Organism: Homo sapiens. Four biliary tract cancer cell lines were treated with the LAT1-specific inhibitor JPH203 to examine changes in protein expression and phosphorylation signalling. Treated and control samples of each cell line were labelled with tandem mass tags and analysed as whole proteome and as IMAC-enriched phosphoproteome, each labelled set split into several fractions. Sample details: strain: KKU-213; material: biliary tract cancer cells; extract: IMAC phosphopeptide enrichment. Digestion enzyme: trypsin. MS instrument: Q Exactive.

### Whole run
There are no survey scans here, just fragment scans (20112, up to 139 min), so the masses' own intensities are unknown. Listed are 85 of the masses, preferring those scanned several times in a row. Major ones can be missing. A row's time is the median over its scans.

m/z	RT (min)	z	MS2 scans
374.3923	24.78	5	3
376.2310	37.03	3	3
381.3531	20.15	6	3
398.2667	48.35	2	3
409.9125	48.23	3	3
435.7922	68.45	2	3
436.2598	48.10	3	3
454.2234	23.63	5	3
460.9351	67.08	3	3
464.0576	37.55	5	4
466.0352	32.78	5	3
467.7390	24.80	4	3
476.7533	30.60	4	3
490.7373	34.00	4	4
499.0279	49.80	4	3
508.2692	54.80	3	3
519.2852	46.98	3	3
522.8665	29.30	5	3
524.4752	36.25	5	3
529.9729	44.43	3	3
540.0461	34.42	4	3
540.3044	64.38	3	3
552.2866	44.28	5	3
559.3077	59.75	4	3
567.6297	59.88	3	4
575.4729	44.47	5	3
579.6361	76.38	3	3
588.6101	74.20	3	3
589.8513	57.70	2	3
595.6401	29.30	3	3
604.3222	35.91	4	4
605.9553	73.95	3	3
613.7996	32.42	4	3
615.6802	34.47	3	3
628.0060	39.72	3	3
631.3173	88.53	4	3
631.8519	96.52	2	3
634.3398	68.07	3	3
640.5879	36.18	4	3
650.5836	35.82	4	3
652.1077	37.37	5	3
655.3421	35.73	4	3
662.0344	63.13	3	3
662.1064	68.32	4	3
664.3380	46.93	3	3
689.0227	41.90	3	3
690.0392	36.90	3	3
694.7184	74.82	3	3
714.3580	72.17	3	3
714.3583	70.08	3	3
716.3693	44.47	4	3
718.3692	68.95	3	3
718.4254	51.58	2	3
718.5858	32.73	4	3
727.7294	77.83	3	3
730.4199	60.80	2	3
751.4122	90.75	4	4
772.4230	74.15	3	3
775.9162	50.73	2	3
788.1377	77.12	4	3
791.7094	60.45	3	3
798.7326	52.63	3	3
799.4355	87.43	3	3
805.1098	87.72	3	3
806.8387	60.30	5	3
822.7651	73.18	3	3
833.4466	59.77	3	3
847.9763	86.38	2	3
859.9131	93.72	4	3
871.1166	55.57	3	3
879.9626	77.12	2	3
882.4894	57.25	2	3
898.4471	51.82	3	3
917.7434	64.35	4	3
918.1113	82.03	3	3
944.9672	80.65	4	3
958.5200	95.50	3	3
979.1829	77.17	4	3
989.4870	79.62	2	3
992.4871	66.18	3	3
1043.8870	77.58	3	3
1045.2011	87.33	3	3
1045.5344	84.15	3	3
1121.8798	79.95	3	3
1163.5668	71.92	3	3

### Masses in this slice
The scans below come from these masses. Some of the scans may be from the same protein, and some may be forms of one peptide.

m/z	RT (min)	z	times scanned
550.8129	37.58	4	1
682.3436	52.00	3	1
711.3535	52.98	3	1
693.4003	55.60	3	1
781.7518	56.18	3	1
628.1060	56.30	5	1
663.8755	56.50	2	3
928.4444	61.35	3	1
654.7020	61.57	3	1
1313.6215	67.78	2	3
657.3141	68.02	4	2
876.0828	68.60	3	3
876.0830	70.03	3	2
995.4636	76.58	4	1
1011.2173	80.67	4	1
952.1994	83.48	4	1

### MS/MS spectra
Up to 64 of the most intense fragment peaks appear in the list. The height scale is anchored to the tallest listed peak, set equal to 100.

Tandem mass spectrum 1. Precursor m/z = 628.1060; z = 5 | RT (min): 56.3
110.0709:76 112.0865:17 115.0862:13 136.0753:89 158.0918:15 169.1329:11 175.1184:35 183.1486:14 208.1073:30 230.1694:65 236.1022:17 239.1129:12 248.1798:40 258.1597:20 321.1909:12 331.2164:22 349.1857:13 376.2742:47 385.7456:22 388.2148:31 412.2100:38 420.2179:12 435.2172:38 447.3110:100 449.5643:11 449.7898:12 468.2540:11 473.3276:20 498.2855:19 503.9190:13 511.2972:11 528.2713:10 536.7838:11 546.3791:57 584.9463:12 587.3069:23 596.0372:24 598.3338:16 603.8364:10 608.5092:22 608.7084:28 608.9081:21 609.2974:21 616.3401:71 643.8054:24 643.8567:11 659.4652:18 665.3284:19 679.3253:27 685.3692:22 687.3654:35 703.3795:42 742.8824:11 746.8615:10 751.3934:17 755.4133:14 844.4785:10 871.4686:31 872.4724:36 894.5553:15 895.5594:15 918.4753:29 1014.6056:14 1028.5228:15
Explained peaks:
y1+: 175.1184
y4+: 420.2179
y6+: 616.3401
y8++: 468.2540
y9++: 536.7838
y10++: 587.3069
y12++: 687.3654
y13++: 751.3934
b2++: 258.1597
y1-NH3+: 158.0918
y6-H2O+: 598.3338
y7-NH3+: 755.4133
y8-NH3+: 918.4753
y9-NH3++: 528.2713
y13-NH3++: 742.8824
b2-NH3+: 498.2855
a1+: 331.2164
precursor-H3PO4^5: 608.5092
imm H: 110.0709
imm R-NH3: 112.0865
imm Y: 136.0753
tag ion: 230.1694
precursor-H3PO4^5 M+1: 608.7084
precursor-H3PO4^5 M+2: 608.9081
Top candidate: [TMT6plex]-ERPMY[Phospho]GRDSAYQSITHYRPVSASR
Assignment confidence: about even, 55%
Runners-up: [TMT6plex]-ERPMYGRDSAY[Phospho]QSITHYRPVSASR [less likely, 20%]; [TMT6plex]-ERPMYGRDS[Phospho]AYQSITHYRPVSASR [less likely, 10%]
Localization is not certain.
Source protein: Emerin (EMD, P50402)

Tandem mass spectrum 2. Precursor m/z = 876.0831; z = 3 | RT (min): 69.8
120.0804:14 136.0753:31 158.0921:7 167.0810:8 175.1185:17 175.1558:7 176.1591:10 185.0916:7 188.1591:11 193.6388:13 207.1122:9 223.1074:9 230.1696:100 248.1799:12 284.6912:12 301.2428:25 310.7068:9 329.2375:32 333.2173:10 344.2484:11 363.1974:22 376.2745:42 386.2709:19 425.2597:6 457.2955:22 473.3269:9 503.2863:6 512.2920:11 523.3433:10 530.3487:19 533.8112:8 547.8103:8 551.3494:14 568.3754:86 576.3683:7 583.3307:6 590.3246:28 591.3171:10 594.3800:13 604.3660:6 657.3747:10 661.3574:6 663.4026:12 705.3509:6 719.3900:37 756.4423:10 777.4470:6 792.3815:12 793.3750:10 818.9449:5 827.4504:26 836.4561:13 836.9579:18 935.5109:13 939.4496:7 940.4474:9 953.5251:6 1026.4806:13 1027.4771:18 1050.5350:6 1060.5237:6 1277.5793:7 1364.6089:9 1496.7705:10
Explained peaks:
y1+: 175.1185
y3+: 363.1974
y5+: 590.3246
y6+: 705.3509
y7+: 792.3815
y8+: 939.4496
y9+: 1026.4806
b1+: 386.2709
b1++: 193.6388
y1-NH3+: 158.0921
b3-H3PO4+: 568.3754
b3-H3PO4++: 284.6912
b4-H3PO4++: 333.2173
b6-H3PO4++: 425.2597
b8-H3PO4++: 512.2920
b9-H3PO4++: 547.8103
b10-H3PO4++: 583.3307
imm F: 120.0804
imm Y: 136.0753
tag ion: 230.1696
Top candidate: [TMT6plex]-RLS[Phospho]PPSSSAASSYSFSDLNSTR
Assignment confidence: almost certain, 99%
Source protein: Emerin (EMD, P50402)

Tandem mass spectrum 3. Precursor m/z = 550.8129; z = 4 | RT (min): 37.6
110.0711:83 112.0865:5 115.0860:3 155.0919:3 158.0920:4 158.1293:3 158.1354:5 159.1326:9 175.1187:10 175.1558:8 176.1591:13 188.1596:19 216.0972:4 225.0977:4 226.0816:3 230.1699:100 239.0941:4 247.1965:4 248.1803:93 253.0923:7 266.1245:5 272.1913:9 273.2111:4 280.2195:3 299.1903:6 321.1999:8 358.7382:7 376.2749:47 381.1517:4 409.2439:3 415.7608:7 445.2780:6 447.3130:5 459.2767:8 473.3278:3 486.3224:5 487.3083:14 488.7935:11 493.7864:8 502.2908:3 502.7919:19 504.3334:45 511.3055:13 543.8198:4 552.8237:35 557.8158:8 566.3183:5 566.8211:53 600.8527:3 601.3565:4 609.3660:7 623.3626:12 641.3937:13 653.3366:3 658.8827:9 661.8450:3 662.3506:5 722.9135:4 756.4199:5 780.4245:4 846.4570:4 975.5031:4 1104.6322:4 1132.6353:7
Explained peaks:
y1+: 376.2749
y2+: 504.3334
y3+: 641.3937
y3++: 321.1999
y4+: 756.4199
b2++: 358.7382
b3++: 415.7608
b4++: 459.2767
b5++: 502.7919
b6+: 1132.6353
b6++: 566.8211
b7++: 623.3626
b8++: 658.8827
b9++: 722.9135
b10++: 780.4245
y2-H2O+: 486.3224
y2-NH3+: 487.3083
b5-H2O++: 493.7864
b6-H2O++: 557.8158
int(SQ): 216.0972
int(DH-CO): 225.0977
int(DH): 253.0923
int(HQ): 266.1245
int(QDH): 381.1517
imm H: 110.0711
tag ion: 230.1699
Top candidate: [TMT6plex]-K[TMT6plex]ENSSQIAQDHQK[TMT6plex]
Assignment confidence: almost certain, 99%
Source protein: Tyrosine-protein kinase BAZ1B (BAZ1B, Q9UIG0)

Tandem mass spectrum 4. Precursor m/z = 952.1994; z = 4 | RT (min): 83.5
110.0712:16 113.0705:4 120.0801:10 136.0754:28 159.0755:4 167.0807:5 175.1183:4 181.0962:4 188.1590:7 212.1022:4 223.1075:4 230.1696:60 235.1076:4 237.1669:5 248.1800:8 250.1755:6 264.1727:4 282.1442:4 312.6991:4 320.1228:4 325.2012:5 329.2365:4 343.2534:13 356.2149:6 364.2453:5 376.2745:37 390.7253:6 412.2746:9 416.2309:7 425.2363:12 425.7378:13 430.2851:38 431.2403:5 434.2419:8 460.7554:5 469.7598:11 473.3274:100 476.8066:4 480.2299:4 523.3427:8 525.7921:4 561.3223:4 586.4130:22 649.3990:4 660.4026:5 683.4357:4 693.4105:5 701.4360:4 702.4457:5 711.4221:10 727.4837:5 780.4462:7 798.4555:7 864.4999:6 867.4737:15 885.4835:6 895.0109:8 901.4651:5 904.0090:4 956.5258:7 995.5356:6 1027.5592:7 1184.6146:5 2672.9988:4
Explained peaks:
y1+: 376.2745
y2+: 473.3274
y2++: 237.1669
y3+: 586.4130
y4+: 701.4360
y5+: 864.4999
y6+: 995.5356
b1+: 343.2534
b2+: 430.2851
b5+: 711.4221
b6+: 798.4555
b7+: 885.4835
b8+: 956.5258
b9+: 1027.5592
b2-H2O+: 412.2746
b5-H2O+: 693.4105
b6-H2O+: 780.4462
b7-H2O+: 867.4737
int(SA): 159.0755
int(SF): 235.1076
int(SPP): 282.1442
imm F: 120.0801
imm Y: 136.0754
tag ion: 230.1696
y4+ M+1: 702.4457
Top candidate: [TMT6plex]-LSPPSSSAASS[Phospho]YSFSDLNSTRGDADMYDLPK[TMT6plex] at M+1
Assignment confidence: less likely, 15%
Runners-up: [TMT6plex]-LSPPSSSAASSYS[Phospho]FSDLNSTRGDADMYDLPK[TMT6plex] at M+1 [less likely, 15%]; [TMT6plex]-LSPPSSSAASSYSFS[Phospho]DLNSTRGDADMYDLPK[TMT6plex] at M+1 [less likely, 15%]; [TMT6plex]-LSPPSSSAAS[Phospho]SYSFSDLNSTRGDADMYDLPK[TMT6plex] at M+1 [less likely, 15%]
Localization is not certain.
Source protein: Emerin (EMD, P50402), if the peptide is right

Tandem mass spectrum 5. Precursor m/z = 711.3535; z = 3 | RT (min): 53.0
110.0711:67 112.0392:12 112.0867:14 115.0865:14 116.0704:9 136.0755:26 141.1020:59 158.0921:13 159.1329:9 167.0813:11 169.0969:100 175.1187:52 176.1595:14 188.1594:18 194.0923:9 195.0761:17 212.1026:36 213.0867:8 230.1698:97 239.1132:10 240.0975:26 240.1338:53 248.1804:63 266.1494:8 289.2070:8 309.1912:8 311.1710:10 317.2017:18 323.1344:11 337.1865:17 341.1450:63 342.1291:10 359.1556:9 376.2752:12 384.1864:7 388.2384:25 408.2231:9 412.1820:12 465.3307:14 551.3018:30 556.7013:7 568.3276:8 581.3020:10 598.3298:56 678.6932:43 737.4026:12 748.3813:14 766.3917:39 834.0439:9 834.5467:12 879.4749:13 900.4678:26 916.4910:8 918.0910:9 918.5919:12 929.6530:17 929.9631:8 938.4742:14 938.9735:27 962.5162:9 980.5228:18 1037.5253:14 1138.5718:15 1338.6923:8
Explained peaks:
y1+: 175.1187
b1+: 317.2017
b2+: 388.2384
b3+: 551.3018
b5+: 766.3917
b6+: 879.4749
b7+: 980.5228
y1-NH3+: 158.0921
y6-H3PO4+: 598.3298
b5-H2O+: 748.3813
b7-H2O+: 962.5162
a1+: 289.2070
precursor-H3PO4+++: 678.6932
imm H: 110.0711
imm R-NH3: 112.0867
imm Y: 136.0755
tag ion: 230.1698
Top candidate: [TMT6plex]-SAYQSITHYRPVS[Phospho]ASR
Assignment confidence: more likely than not, 80%
Runners-up: [TMT6plex]-SAYQSITHYRPVSAS[Phospho]R [less likely, 10%]; [TMT6plex]-SAYQSITHY[Phospho]RPVSASR [less likely, 5%]
Localization is not certain.
Source protein: Emerin (EMD, P50402)

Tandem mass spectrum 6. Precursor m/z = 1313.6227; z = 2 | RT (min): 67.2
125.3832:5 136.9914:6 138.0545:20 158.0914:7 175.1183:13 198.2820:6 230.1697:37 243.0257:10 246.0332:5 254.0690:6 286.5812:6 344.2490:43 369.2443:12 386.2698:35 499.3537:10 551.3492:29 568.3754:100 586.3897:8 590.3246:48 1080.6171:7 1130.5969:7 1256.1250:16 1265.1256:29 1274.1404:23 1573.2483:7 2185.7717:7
Explained peaks:
y1+: 175.1183
y5+: 590.3246
b1+: 386.2698
b2+: 499.3537
y1-NH3+: 158.0914
b3-H3PO4+: 568.3754
tag ion: 230.1697
Top candidate: [TMT6plex]-RLS[Phospho]PPSSSAASSYSFSDLNSTR
Assignment confidence: less likely, 10%
Runners-up: [TMT6plex]-RLSPPSSS[Phospho]AASSYSFSDLNSTR [less likely, 5%]; [TMT6plex]-RLSPPSSSAAS[Phospho]SYSFSDLNSTR [less likely, 5%]; [TMT6plex]-RLSPPSSSAASS[Phospho]YSFSDLNSTR [less likely, 5%]
Localization is not certain.
Source protein: Emerin (EMD, P50402), if the peptide is right

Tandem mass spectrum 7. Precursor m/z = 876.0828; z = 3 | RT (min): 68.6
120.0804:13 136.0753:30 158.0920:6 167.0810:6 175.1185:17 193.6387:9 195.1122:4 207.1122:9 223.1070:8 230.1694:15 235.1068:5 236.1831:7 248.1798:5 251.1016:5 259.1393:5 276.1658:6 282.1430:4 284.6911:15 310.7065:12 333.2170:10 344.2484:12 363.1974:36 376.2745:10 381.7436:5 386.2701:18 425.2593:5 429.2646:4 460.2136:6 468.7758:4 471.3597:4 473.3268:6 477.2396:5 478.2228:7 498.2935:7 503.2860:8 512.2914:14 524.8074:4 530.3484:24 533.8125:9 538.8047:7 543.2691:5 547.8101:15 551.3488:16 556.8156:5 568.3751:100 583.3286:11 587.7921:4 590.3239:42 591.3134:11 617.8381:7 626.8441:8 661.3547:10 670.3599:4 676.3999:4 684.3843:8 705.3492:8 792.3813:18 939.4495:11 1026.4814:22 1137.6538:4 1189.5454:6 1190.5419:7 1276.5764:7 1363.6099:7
The same precursor as scan 2. The peaks in common include that scan's b1++, y1+, y3+, y5+, y6+, y7+, y8+ and y9+.
Explained peaks:
y1+: 175.1185
y2+: 276.1658
y3+: 363.1974
y4+: 477.2396
y5+: 590.3239
y6+: 705.3492
y7+: 792.3813
y8+: 939.4495
y9+: 1026.4814
y10+: 1189.5454
y11+: 1276.5764
y12+: 1363.6099
b1+: 386.2701
b1++: 193.6387
y1-NH3+: 158.0920
y2-NH3+: 259.1393
y4-NH3+: 460.2136
b3-H3PO4+: 568.3751
b3-H3PO4++: 284.6911
b4-H3PO4++: 333.2170
b5-H3PO4++: 381.7436
b6-H3PO4++: 425.2593
b7-H3PO4++: 468.7758
b8-H3PO4++: 512.2914
b9-H3PO4++: 547.8101
b9-H2O++: 587.7921
b10-H3PO4++: 583.3286
b11-H3PO4++: 626.8441
b12-H3PO4++: 670.3599
a2+: 471.3597
int(PP): 195.1122
int(SF-CO): 207.1122
int(SY-CO): 223.1070
int(SF): 235.1068
int(SY): 251.1016
int(PPS): 282.1430
imm F: 120.0804
imm Y: 136.0753
tag ion: 230.1694
y10+ M+1: 1190.5419
Top candidate: [TMT6plex]-RLS[Phospho]PPSSSAASSYSFSDLNSTR
Assignment confidence: almost certain, 99%
Source protein: Emerin (EMD, P50402)

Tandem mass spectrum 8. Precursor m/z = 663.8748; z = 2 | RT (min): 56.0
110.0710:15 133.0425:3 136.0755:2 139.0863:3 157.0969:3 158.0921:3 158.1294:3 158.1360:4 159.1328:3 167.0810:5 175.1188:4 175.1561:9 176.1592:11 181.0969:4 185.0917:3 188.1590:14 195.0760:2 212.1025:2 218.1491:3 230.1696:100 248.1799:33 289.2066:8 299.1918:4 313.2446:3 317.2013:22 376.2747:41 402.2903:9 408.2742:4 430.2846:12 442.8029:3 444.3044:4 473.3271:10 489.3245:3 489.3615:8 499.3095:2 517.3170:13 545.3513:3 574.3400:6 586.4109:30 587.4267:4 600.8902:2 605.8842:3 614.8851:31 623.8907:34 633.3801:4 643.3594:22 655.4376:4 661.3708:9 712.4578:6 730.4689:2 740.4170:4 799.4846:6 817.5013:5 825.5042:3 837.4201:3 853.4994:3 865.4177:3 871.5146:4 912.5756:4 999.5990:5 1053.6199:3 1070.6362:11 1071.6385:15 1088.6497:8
Explained peaks:
y1+: 376.2747
y2+: 489.3615
y3+: 586.4109
b1+: 317.2013
b2+: 430.2846
b3+: 517.3170
b4+: 574.3400
y4-H3PO4+: 655.4376
y5-H3PO4+: 712.4578
y6-H3PO4+: 799.4846
y7-H3PO4+: 912.5756
b3-H2O+: 499.3095
b5-H3PO4+: 643.3594
b6-H3PO4+: 740.4170
b7-H3PO4+: 853.4994
a1+: 289.2066
a2+: 402.2903
a3+: 489.3245
precursor-H3PO4++: 614.8851
tag ion: 230.1696
Top candidate: [TMT6plex]-SLSGS[Phospho]PLK[TMT6plex]
Assignment confidence: almost certain, 99%
Source protein: Tyrosine-protein kinase BAZ1B (BAZ1B, Q9UIG0)

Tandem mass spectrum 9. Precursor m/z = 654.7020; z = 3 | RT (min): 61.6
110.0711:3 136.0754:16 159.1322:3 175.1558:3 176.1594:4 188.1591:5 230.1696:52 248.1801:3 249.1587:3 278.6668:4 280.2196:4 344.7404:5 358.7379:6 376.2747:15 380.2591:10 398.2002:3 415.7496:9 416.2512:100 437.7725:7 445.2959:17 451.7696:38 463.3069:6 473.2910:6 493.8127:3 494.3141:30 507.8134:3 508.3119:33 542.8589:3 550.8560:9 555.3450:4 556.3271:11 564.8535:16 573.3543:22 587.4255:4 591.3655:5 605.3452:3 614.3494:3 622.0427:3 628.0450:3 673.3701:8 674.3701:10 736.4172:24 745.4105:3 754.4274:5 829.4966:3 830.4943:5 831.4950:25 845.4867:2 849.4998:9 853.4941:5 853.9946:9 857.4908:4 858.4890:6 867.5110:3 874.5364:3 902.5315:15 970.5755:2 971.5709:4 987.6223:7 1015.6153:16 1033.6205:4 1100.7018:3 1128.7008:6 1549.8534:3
Explained peaks:
y1+: 376.2747
b1+: 587.4255
b2++: 358.7379
b3+: 831.4950
b3++: 416.2512
b4+: 902.5315
b4++: 451.7696
b5+: 1015.6153
b5++: 508.3119
b6+: 1128.7008
b6++: 564.8535
y2-H3PO4+: 445.2959
y3-H3PO4+: 573.3543
y4-H3PO4+: 736.4172
y5-H3PO4+: 849.4998
y7-H3PO4+: 1033.6205
a4+: 874.5364
a5+: 987.6223
a6+: 1100.7018
precursor-H3PO4+++: 622.0427
imm Y: 136.0754
tag ion: 230.1696
Top candidate: [TMT6plex]-K[TMT6plex]EDALLYQS[Phospho]K[TMT6plex]
Assignment confidence: almost certain, 99%
Source protein: Emerin (EMD, P50402)

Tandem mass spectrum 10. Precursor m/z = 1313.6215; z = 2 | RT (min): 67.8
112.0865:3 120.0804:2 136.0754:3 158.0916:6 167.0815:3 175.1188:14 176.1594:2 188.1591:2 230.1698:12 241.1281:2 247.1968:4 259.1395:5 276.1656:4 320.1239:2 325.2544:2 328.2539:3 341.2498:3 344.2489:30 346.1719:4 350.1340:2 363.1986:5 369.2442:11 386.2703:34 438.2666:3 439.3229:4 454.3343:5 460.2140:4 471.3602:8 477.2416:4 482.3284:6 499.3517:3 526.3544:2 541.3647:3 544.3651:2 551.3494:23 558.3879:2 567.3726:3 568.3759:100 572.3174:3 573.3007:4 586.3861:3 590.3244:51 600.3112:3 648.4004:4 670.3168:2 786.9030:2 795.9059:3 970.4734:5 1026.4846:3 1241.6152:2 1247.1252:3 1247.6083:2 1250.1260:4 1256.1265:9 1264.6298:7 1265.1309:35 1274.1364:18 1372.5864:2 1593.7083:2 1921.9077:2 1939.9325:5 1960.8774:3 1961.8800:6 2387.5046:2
Explained peaks:
y1+: 175.1188
y2+: 276.1656
y3+: 363.1986
y4+: 477.2416
y5+: 590.3244
y9+: 1026.4846
y19+: 1960.8774
b1+: 386.2703
b2+: 499.3517
y1-NH3+: 158.0916
y2-NH3+: 259.1395
y3-NH3+: 346.1719
y4-NH3+: 460.2140
y5-H2O+: 572.3174
y5-NH3+: 573.3007
b2-NH3+: 482.3284
b3-H3PO4+: 568.3759
a2+: 471.3602
precursor-H3PO4++: 1264.6298
int(FSD): 350.1340
imm R-NH3: 112.0865
imm F: 120.0804
imm Y: 136.0754
tag ion: 230.1698
y19+ M+1: 1961.8800
Top candidate: [TMT6plex]-RLS[Phospho]PPSSSAASSYSFSDLNSTR
Assignment confidence: less likely, 35%
Runners-up: [TMT6plex]-RLSPPSSS[Phospho]AASSYSFSDLNSTR [less likely, 10%]; [TMT6plex]-RLSPPS[Phospho]SSAASSYSFSDLNSTR [less likely, 10%]; [TMT6plex]-RLSPPSS[Phospho]SAASSYSFSDLNSTR [less likely, 10%]
Localization is not certain.
Source protein: Emerin (EMD, P50402), if the peptide is right

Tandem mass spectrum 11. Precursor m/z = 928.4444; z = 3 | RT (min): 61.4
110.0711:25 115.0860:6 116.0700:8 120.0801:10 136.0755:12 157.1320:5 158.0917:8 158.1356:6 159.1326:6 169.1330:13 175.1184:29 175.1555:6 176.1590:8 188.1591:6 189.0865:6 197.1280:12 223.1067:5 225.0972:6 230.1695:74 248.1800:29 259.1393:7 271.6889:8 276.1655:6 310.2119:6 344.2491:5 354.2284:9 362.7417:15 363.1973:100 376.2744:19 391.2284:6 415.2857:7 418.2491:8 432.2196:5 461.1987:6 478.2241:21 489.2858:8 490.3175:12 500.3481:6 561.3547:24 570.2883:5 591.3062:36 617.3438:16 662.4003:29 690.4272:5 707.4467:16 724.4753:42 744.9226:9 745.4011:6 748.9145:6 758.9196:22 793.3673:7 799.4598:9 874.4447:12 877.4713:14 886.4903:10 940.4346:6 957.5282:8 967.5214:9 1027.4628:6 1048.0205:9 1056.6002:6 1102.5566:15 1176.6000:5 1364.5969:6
Relative to scan 7, this peptide measures about 157.08 Da heavier. The peaks in common include that scan's y1+, y2+ and y3+.
Explained peaks:
y1+: 175.1184
y2+: 276.1655
y3+: 363.1973
y4+: 478.2241
y5+: 591.3062
y7+: 793.3673
y8+: 940.4346
y9+: 1027.4628
b2++: 271.6889
y1-NH3+: 158.0917
y2-NH3+: 259.1393
y4-NH3+: 461.1987
b4-H2O+: 724.4753
b4-H2O++: 362.7417
b18-H3PO4++: 1048.0205
imm F: 120.0801
imm Y: 136.0755
tag ion: 230.1695
Top candidate: [TMT6plex]-RRLSPPSSSAAS[Phospho]SYSFSDLN[Deamidated]STR
Assignment confidence: about even, 60%
Source protein: Emerin (EMD, P50402), if the peptide is right

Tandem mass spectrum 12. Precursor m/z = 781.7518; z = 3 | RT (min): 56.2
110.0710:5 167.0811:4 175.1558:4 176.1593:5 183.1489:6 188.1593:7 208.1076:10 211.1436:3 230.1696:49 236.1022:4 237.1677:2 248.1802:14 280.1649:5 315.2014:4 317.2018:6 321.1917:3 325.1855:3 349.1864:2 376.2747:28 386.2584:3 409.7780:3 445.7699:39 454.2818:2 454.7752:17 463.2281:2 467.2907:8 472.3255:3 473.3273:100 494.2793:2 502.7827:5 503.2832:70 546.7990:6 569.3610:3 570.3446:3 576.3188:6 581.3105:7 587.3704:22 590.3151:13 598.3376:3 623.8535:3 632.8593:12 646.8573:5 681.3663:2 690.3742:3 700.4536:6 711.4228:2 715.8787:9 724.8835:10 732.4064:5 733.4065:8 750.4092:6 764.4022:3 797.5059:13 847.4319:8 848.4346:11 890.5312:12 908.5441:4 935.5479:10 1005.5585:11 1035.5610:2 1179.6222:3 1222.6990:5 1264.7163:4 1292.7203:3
Explained peaks:
y1+: 376.2747
y2+: 473.3273
y2++: 237.1677
y3+: 587.3704
y4+: 700.4536
y5+: 797.5059
b1+: 317.2018
b4+: 890.5312
b4++: 445.7699
b5+: 1005.5585
b5++: 503.2832
y3-H2O+: 569.3610
y3-NH3+: 570.3446
b5-H2O++: 494.2793
b7-H3PO4++: 581.3105
b9-H3PO4++: 681.3663
b10-H3PO4++: 724.8835
int(PL-CO): 183.1489
int(PL): 211.1436
int(PLN): 325.1855
tag ion: 230.1696
Top candidate: [TMT6plex]-SK[TMT6plex]TDN[Deamidated]S[Phospho]SLSSPLNPK[TMT6plex]
Assignment confidence: highly likely, 90%
Source protein: Tyrosine-protein kinase BAZ1B (BAZ1B, Q9UIG0)

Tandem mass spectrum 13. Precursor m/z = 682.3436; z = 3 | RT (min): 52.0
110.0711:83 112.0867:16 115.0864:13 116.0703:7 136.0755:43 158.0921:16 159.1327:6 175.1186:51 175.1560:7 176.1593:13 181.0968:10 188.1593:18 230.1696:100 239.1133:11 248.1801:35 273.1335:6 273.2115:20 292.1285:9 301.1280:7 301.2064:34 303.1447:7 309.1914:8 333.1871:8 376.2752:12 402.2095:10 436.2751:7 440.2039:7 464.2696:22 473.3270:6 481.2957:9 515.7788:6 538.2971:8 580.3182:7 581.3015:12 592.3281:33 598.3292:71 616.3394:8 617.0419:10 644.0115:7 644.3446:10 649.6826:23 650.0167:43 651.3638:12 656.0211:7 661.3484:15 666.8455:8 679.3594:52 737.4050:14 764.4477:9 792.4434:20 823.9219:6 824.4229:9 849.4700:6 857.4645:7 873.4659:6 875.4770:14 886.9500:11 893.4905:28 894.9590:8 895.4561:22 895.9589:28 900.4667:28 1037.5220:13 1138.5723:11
Explained peaks:
y1+: 175.1186
y3+: 333.1871
b1+: 301.2064
b2+: 464.2696
b3+: 592.3281
b4+: 679.3594
b5+: 792.4434
b6+: 893.4905
b7++: 515.7788
y1-NH3+: 158.0921
y4-H3PO4+: 402.2095
y6-H3PO4+: 598.3292
y14-H3PO4++: 823.9219
b4-H2O+: 661.3484
b6-H2O+: 875.4770
b9-NH3++: 666.8455
a1+: 273.2115
a2+: 436.2751
a4+: 651.3638
a5+: 764.4477
precursor-H3PO4+++: 649.6826
int(TH): 239.1133
int(HY-CO): 273.1335
int(YQ): 292.1285
int(HY): 301.1280
imm H: 110.0711
imm R-NH3: 112.0867
imm Y: 136.0755
tag ion: 230.1696
precursor-H3PO4+++ M+1: 650.0167
y14-H3PO4++ M+1: 824.4229
Top candidate: [TMT6plex]-AYQSITHYRPVS[Phospho]ASR
Assignment confidence: highly likely, 95%
Source protein: Emerin (EMD, P50402)

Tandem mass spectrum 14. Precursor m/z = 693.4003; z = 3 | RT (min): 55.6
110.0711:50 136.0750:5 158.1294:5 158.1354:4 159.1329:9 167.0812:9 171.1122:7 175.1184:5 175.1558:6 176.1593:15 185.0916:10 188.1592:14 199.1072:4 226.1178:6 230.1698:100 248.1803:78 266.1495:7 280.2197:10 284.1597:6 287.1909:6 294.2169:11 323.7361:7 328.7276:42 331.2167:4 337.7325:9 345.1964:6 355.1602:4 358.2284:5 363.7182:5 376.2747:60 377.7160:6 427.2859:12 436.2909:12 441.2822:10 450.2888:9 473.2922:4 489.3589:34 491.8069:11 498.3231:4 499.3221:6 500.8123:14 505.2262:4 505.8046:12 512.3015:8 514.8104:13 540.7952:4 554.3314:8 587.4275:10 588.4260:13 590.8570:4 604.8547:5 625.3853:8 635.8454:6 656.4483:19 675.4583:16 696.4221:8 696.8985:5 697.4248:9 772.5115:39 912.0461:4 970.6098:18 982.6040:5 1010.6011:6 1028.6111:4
Explained peaks:
y1+: 376.2747
y2+: 489.3589
y3+: 588.4260
y4+: 675.4583
y5+: 772.5115
y7+: 970.6098
b1+: 587.4275
b1++: 294.2169
b2++: 377.7160
b2-H3PO4+: 656.4483
b2-H3PO4++: 328.7276
b4-H3PO4++: 441.2822
b5-H3PO4+: 1010.6011
b5-H3PO4++: 505.8046
b6-H3PO4++: 554.3314
b7-H3PO4++: 604.8547
b9-H3PO4++: 696.8985
int(PSV-H2O): 266.1495
int(PSV): 284.1597
int(PQE): 355.1602
tag ion: 230.1698
Top candidate: [TMT6plex]-K[TMT6plex]S[Phospho]PQEPTPSVIK[TMT6plex]
Assignment confidence: almost certain, 99%
Source protein: ETS domain-containing protein Elk-4 (ELK4, P28324)

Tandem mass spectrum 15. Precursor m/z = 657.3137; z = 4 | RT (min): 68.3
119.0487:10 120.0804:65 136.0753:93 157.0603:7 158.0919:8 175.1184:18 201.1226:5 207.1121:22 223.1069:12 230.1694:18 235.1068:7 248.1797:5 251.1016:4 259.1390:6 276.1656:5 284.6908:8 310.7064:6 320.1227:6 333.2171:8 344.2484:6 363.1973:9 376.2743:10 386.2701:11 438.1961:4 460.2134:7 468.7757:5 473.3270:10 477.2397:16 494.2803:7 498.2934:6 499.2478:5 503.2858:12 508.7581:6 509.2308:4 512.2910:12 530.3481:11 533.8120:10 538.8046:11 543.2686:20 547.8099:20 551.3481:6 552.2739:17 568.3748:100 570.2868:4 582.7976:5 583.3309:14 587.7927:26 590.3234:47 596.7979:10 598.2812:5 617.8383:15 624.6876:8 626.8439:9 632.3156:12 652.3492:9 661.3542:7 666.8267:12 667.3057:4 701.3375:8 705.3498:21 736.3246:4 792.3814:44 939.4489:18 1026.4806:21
The same neutral mass as scan 7, at another charge and at about the same time. The peaks in common include scan 7's y2+, y3+, y4+, y5+, y6+, y7+, y8+ and y9+.
Explained peaks:
y1+: 175.1184
y2+: 276.1656
y3+: 363.1973
y4+: 477.2397
y5+: 590.3234
y6+: 705.3498
y7+: 792.3814
y8+: 939.4489
y9+: 1026.4806
b1+: 386.2701
b9++: 596.7979
b10++: 632.3156
y1-NH3+: 158.0919
y2-NH3+: 259.1390
y4-NH3+: 460.2134
b3-H3PO4+: 568.3748
b3-H3PO4++: 284.6908
b4-H3PO4++: 333.2171
b7-H3PO4++: 468.7757
b7-H2O++: 508.7581
b8-H3PO4++: 512.2910
b8-H2O++: 552.2739
b9-H3PO4++: 547.8099
b9-H2O++: 587.7927
b10-H3PO4++: 583.3309
b11-H3PO4++: 626.8439
b11-H2O++: 666.8267
int(SF-CO): 207.1121
int(SY-CO): 223.1069
int(SF): 235.1068
int(SY): 251.1016
imm F: 120.0804
imm Y: 136.0753
tag ion: 230.1694
Top candidate: [TMT6plex]-RLS[Phospho]PPSSSAASSYSFSDLNSTR
Assignment confidence: almost certain, 99%
Source protein: Emerin (EMD, P50402)

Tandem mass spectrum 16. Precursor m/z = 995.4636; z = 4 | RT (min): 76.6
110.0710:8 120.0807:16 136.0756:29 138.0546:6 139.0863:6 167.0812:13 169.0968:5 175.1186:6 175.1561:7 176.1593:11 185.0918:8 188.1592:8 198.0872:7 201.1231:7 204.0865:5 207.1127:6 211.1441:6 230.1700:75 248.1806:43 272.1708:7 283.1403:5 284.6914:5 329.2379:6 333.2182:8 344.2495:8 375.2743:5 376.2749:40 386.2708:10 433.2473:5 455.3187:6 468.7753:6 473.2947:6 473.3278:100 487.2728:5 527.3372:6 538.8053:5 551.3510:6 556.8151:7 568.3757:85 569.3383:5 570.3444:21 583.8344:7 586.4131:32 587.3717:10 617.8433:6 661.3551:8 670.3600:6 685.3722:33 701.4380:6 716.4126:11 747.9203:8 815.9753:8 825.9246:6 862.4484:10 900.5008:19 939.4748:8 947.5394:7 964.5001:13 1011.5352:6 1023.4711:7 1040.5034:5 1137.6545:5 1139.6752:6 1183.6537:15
Explained peaks:
y1+: 376.2749
y2+: 473.3278
y3+: 586.4131
y4+: 701.4380
y6+: 1011.5352
b1+: 386.2708
y2-H2O+: 455.3187
y6-CH4SO+: 947.5394
b3-H3PO4+: 568.3757
b3-H3PO4++: 284.6914
b4-H3PO4++: 333.2182
b7-H3PO4++: 468.7753
b12-H3PO4++: 670.3600
imm F: 120.0807
imm Y: 136.0756
tag ion: 230.1700
Top candidate: [TMT6plex]-RLS[Phospho]PPSSSAASSYSFSDLNSTRGDADM[Oxidation]YDLPK[TMT6plex] at M+2
Assignment confidence: highly likely, 85%
Source protein: Emerin (EMD, P50402)

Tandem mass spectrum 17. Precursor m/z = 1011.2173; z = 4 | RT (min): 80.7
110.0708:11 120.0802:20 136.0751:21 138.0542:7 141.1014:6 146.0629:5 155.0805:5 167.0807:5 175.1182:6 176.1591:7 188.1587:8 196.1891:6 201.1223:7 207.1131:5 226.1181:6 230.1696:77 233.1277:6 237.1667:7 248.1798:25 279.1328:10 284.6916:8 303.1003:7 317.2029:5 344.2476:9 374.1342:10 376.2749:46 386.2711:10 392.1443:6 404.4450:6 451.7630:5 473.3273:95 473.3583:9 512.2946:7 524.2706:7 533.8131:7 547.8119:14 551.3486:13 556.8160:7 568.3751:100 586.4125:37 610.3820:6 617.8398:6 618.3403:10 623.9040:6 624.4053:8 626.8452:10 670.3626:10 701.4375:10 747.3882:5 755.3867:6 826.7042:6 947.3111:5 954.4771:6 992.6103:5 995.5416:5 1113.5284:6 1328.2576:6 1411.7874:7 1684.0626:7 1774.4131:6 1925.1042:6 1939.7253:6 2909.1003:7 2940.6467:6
Explained peaks:
y1+: 376.2749
y2+: 473.3273
y2++: 237.1667
y3+: 586.4125
y4+: 701.4375
y6+: 995.5416
y11++: 755.3867
b1+: 386.2711
y15-NH3++: 954.4771
b3-H3PO4+: 568.3751
b3-H3PO4++: 284.6916
b8-H3PO4++: 512.2946
b9-H3PO4++: 547.8119
b11-H3PO4++: 626.8452
b12-H3PO4++: 670.3626
imm F: 120.0802
imm Y: 136.0751
tag ion: 230.1696
Top candidate: [TMT6plex]-RLS[Phospho]PPSSSAASSYSFS[Phospho]DLNSTRGDADMYDLPK[TMT6plex] at M+1
Assignment confidence: less likely, 25%
Runners-up: [TMT6plex]-RLS[Phospho]PPSSSAASSYS[Phospho]FSDLNSTRGDADMYDLPK[TMT6plex] at M+1 [less likely, 15%]; [TMT6plex]-RLS[Phospho]PPSSSAASSYSFSDLNS[Phospho]TRGDADMYDLPK[TMT6plex] at M+1 [less likely, 15%]; [TMT6plex]-RLS[Phospho]PPSSSAASSY[Phospho]SFSDLNSTRGDADMYDLPK[TMT6plex] at M+1 [less likely, 15%]
Localization is not certain.
Source protein: Emerin (EMD, P50402), if the peptide is right

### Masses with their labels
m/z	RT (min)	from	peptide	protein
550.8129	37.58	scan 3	[TMT6plex]-K[TMT6plex]ENSSQIAQDHQK[TMT6plex]	BAZ1B
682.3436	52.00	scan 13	[TMT6plex]-AYQSITHYRPVS[Phospho]ASR	EMD
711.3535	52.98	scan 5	[TMT6plex]-SAYQSITHYRPVS[Phospho]ASR (site uncertain)	EMD
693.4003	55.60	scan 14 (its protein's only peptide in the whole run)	[TMT6plex]-K[TMT6plex]S[Phospho]PQEPTPSVIK[TMT6plex]	ELK4 (rests on one peptide)
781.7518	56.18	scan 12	[TMT6plex]-SK[TMT6plex]TDN[Deamidated]S[Phospho]SLSSPLNPK[TMT6plex]	BAZ1B
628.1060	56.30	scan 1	[TMT6plex]-ERPMY[Phospho]GRDSAYQSITHYRPVSASR (site uncertain)	EMD
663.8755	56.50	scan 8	[TMT6plex]-SLSGS[Phospho]PLK[TMT6plex]	BAZ1B
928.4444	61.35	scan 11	[TMT6plex]-RRLSPPSSSAAS[Phospho]SYSFSDLN[Deamidated]STR (uncertain)	EMD, if the peptide is right
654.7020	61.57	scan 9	[TMT6plex]-K[TMT6plex]EDALLYQS[Phospho]K[TMT6plex]	EMD
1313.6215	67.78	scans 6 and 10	[TMT6plex]-RLS[Phospho]PPSSSAASSYSFSDLNSTR (only a guess)	EMD, if the peptide is right
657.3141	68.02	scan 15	[TMT6plex]-RLS[Phospho]PPSSSAASSYSFSDLNSTR	EMD
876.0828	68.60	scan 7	[TMT6plex]-RLS[Phospho]PPSSSAASSYSFSDLNSTR	EMD
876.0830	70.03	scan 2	[TMT6plex]-RLS[Phospho]PPSSSAASSYSFSDLNSTR	EMD
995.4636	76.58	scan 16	[TMT6plex]-RLS[Phospho]PPSSSAASSYSFSDLNSTRGDADM[Oxidation]YDLPK[TMT6plex] at M+2	EMD
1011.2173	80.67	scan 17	[TMT6plex]-RLS[Phospho]PPSSSAASSYSFS[Phospho]DLNSTRGDADMYDLPK[TMT6plex] at M+1 (only a guess)	EMD, if the peptide is right
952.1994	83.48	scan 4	[TMT6plex]-LSPPSSSAASS[Phospho]YSFSDLNSTRGDADMYDLPK[TMT6plex] at M+1 (only a guess)	EMD, if the peptide is right

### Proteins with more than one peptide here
- Scans 1, 2, 5, 7, 9, 13, 15 and 16: 6 peptides of Emerin (EMD, P50402). These scans cover residues 47-88 and 151-174 of its 254 residues. Scans 4, 6, 10, 11 and 17 may belong here too.
- Scans 3, 8 and 12: 3 peptides of Tyrosine-protein kinase BAZ1B (BAZ1B, Q9UIG0). These scans cover residues 163-175, 321-335 and 345-352 of its 1483 residues.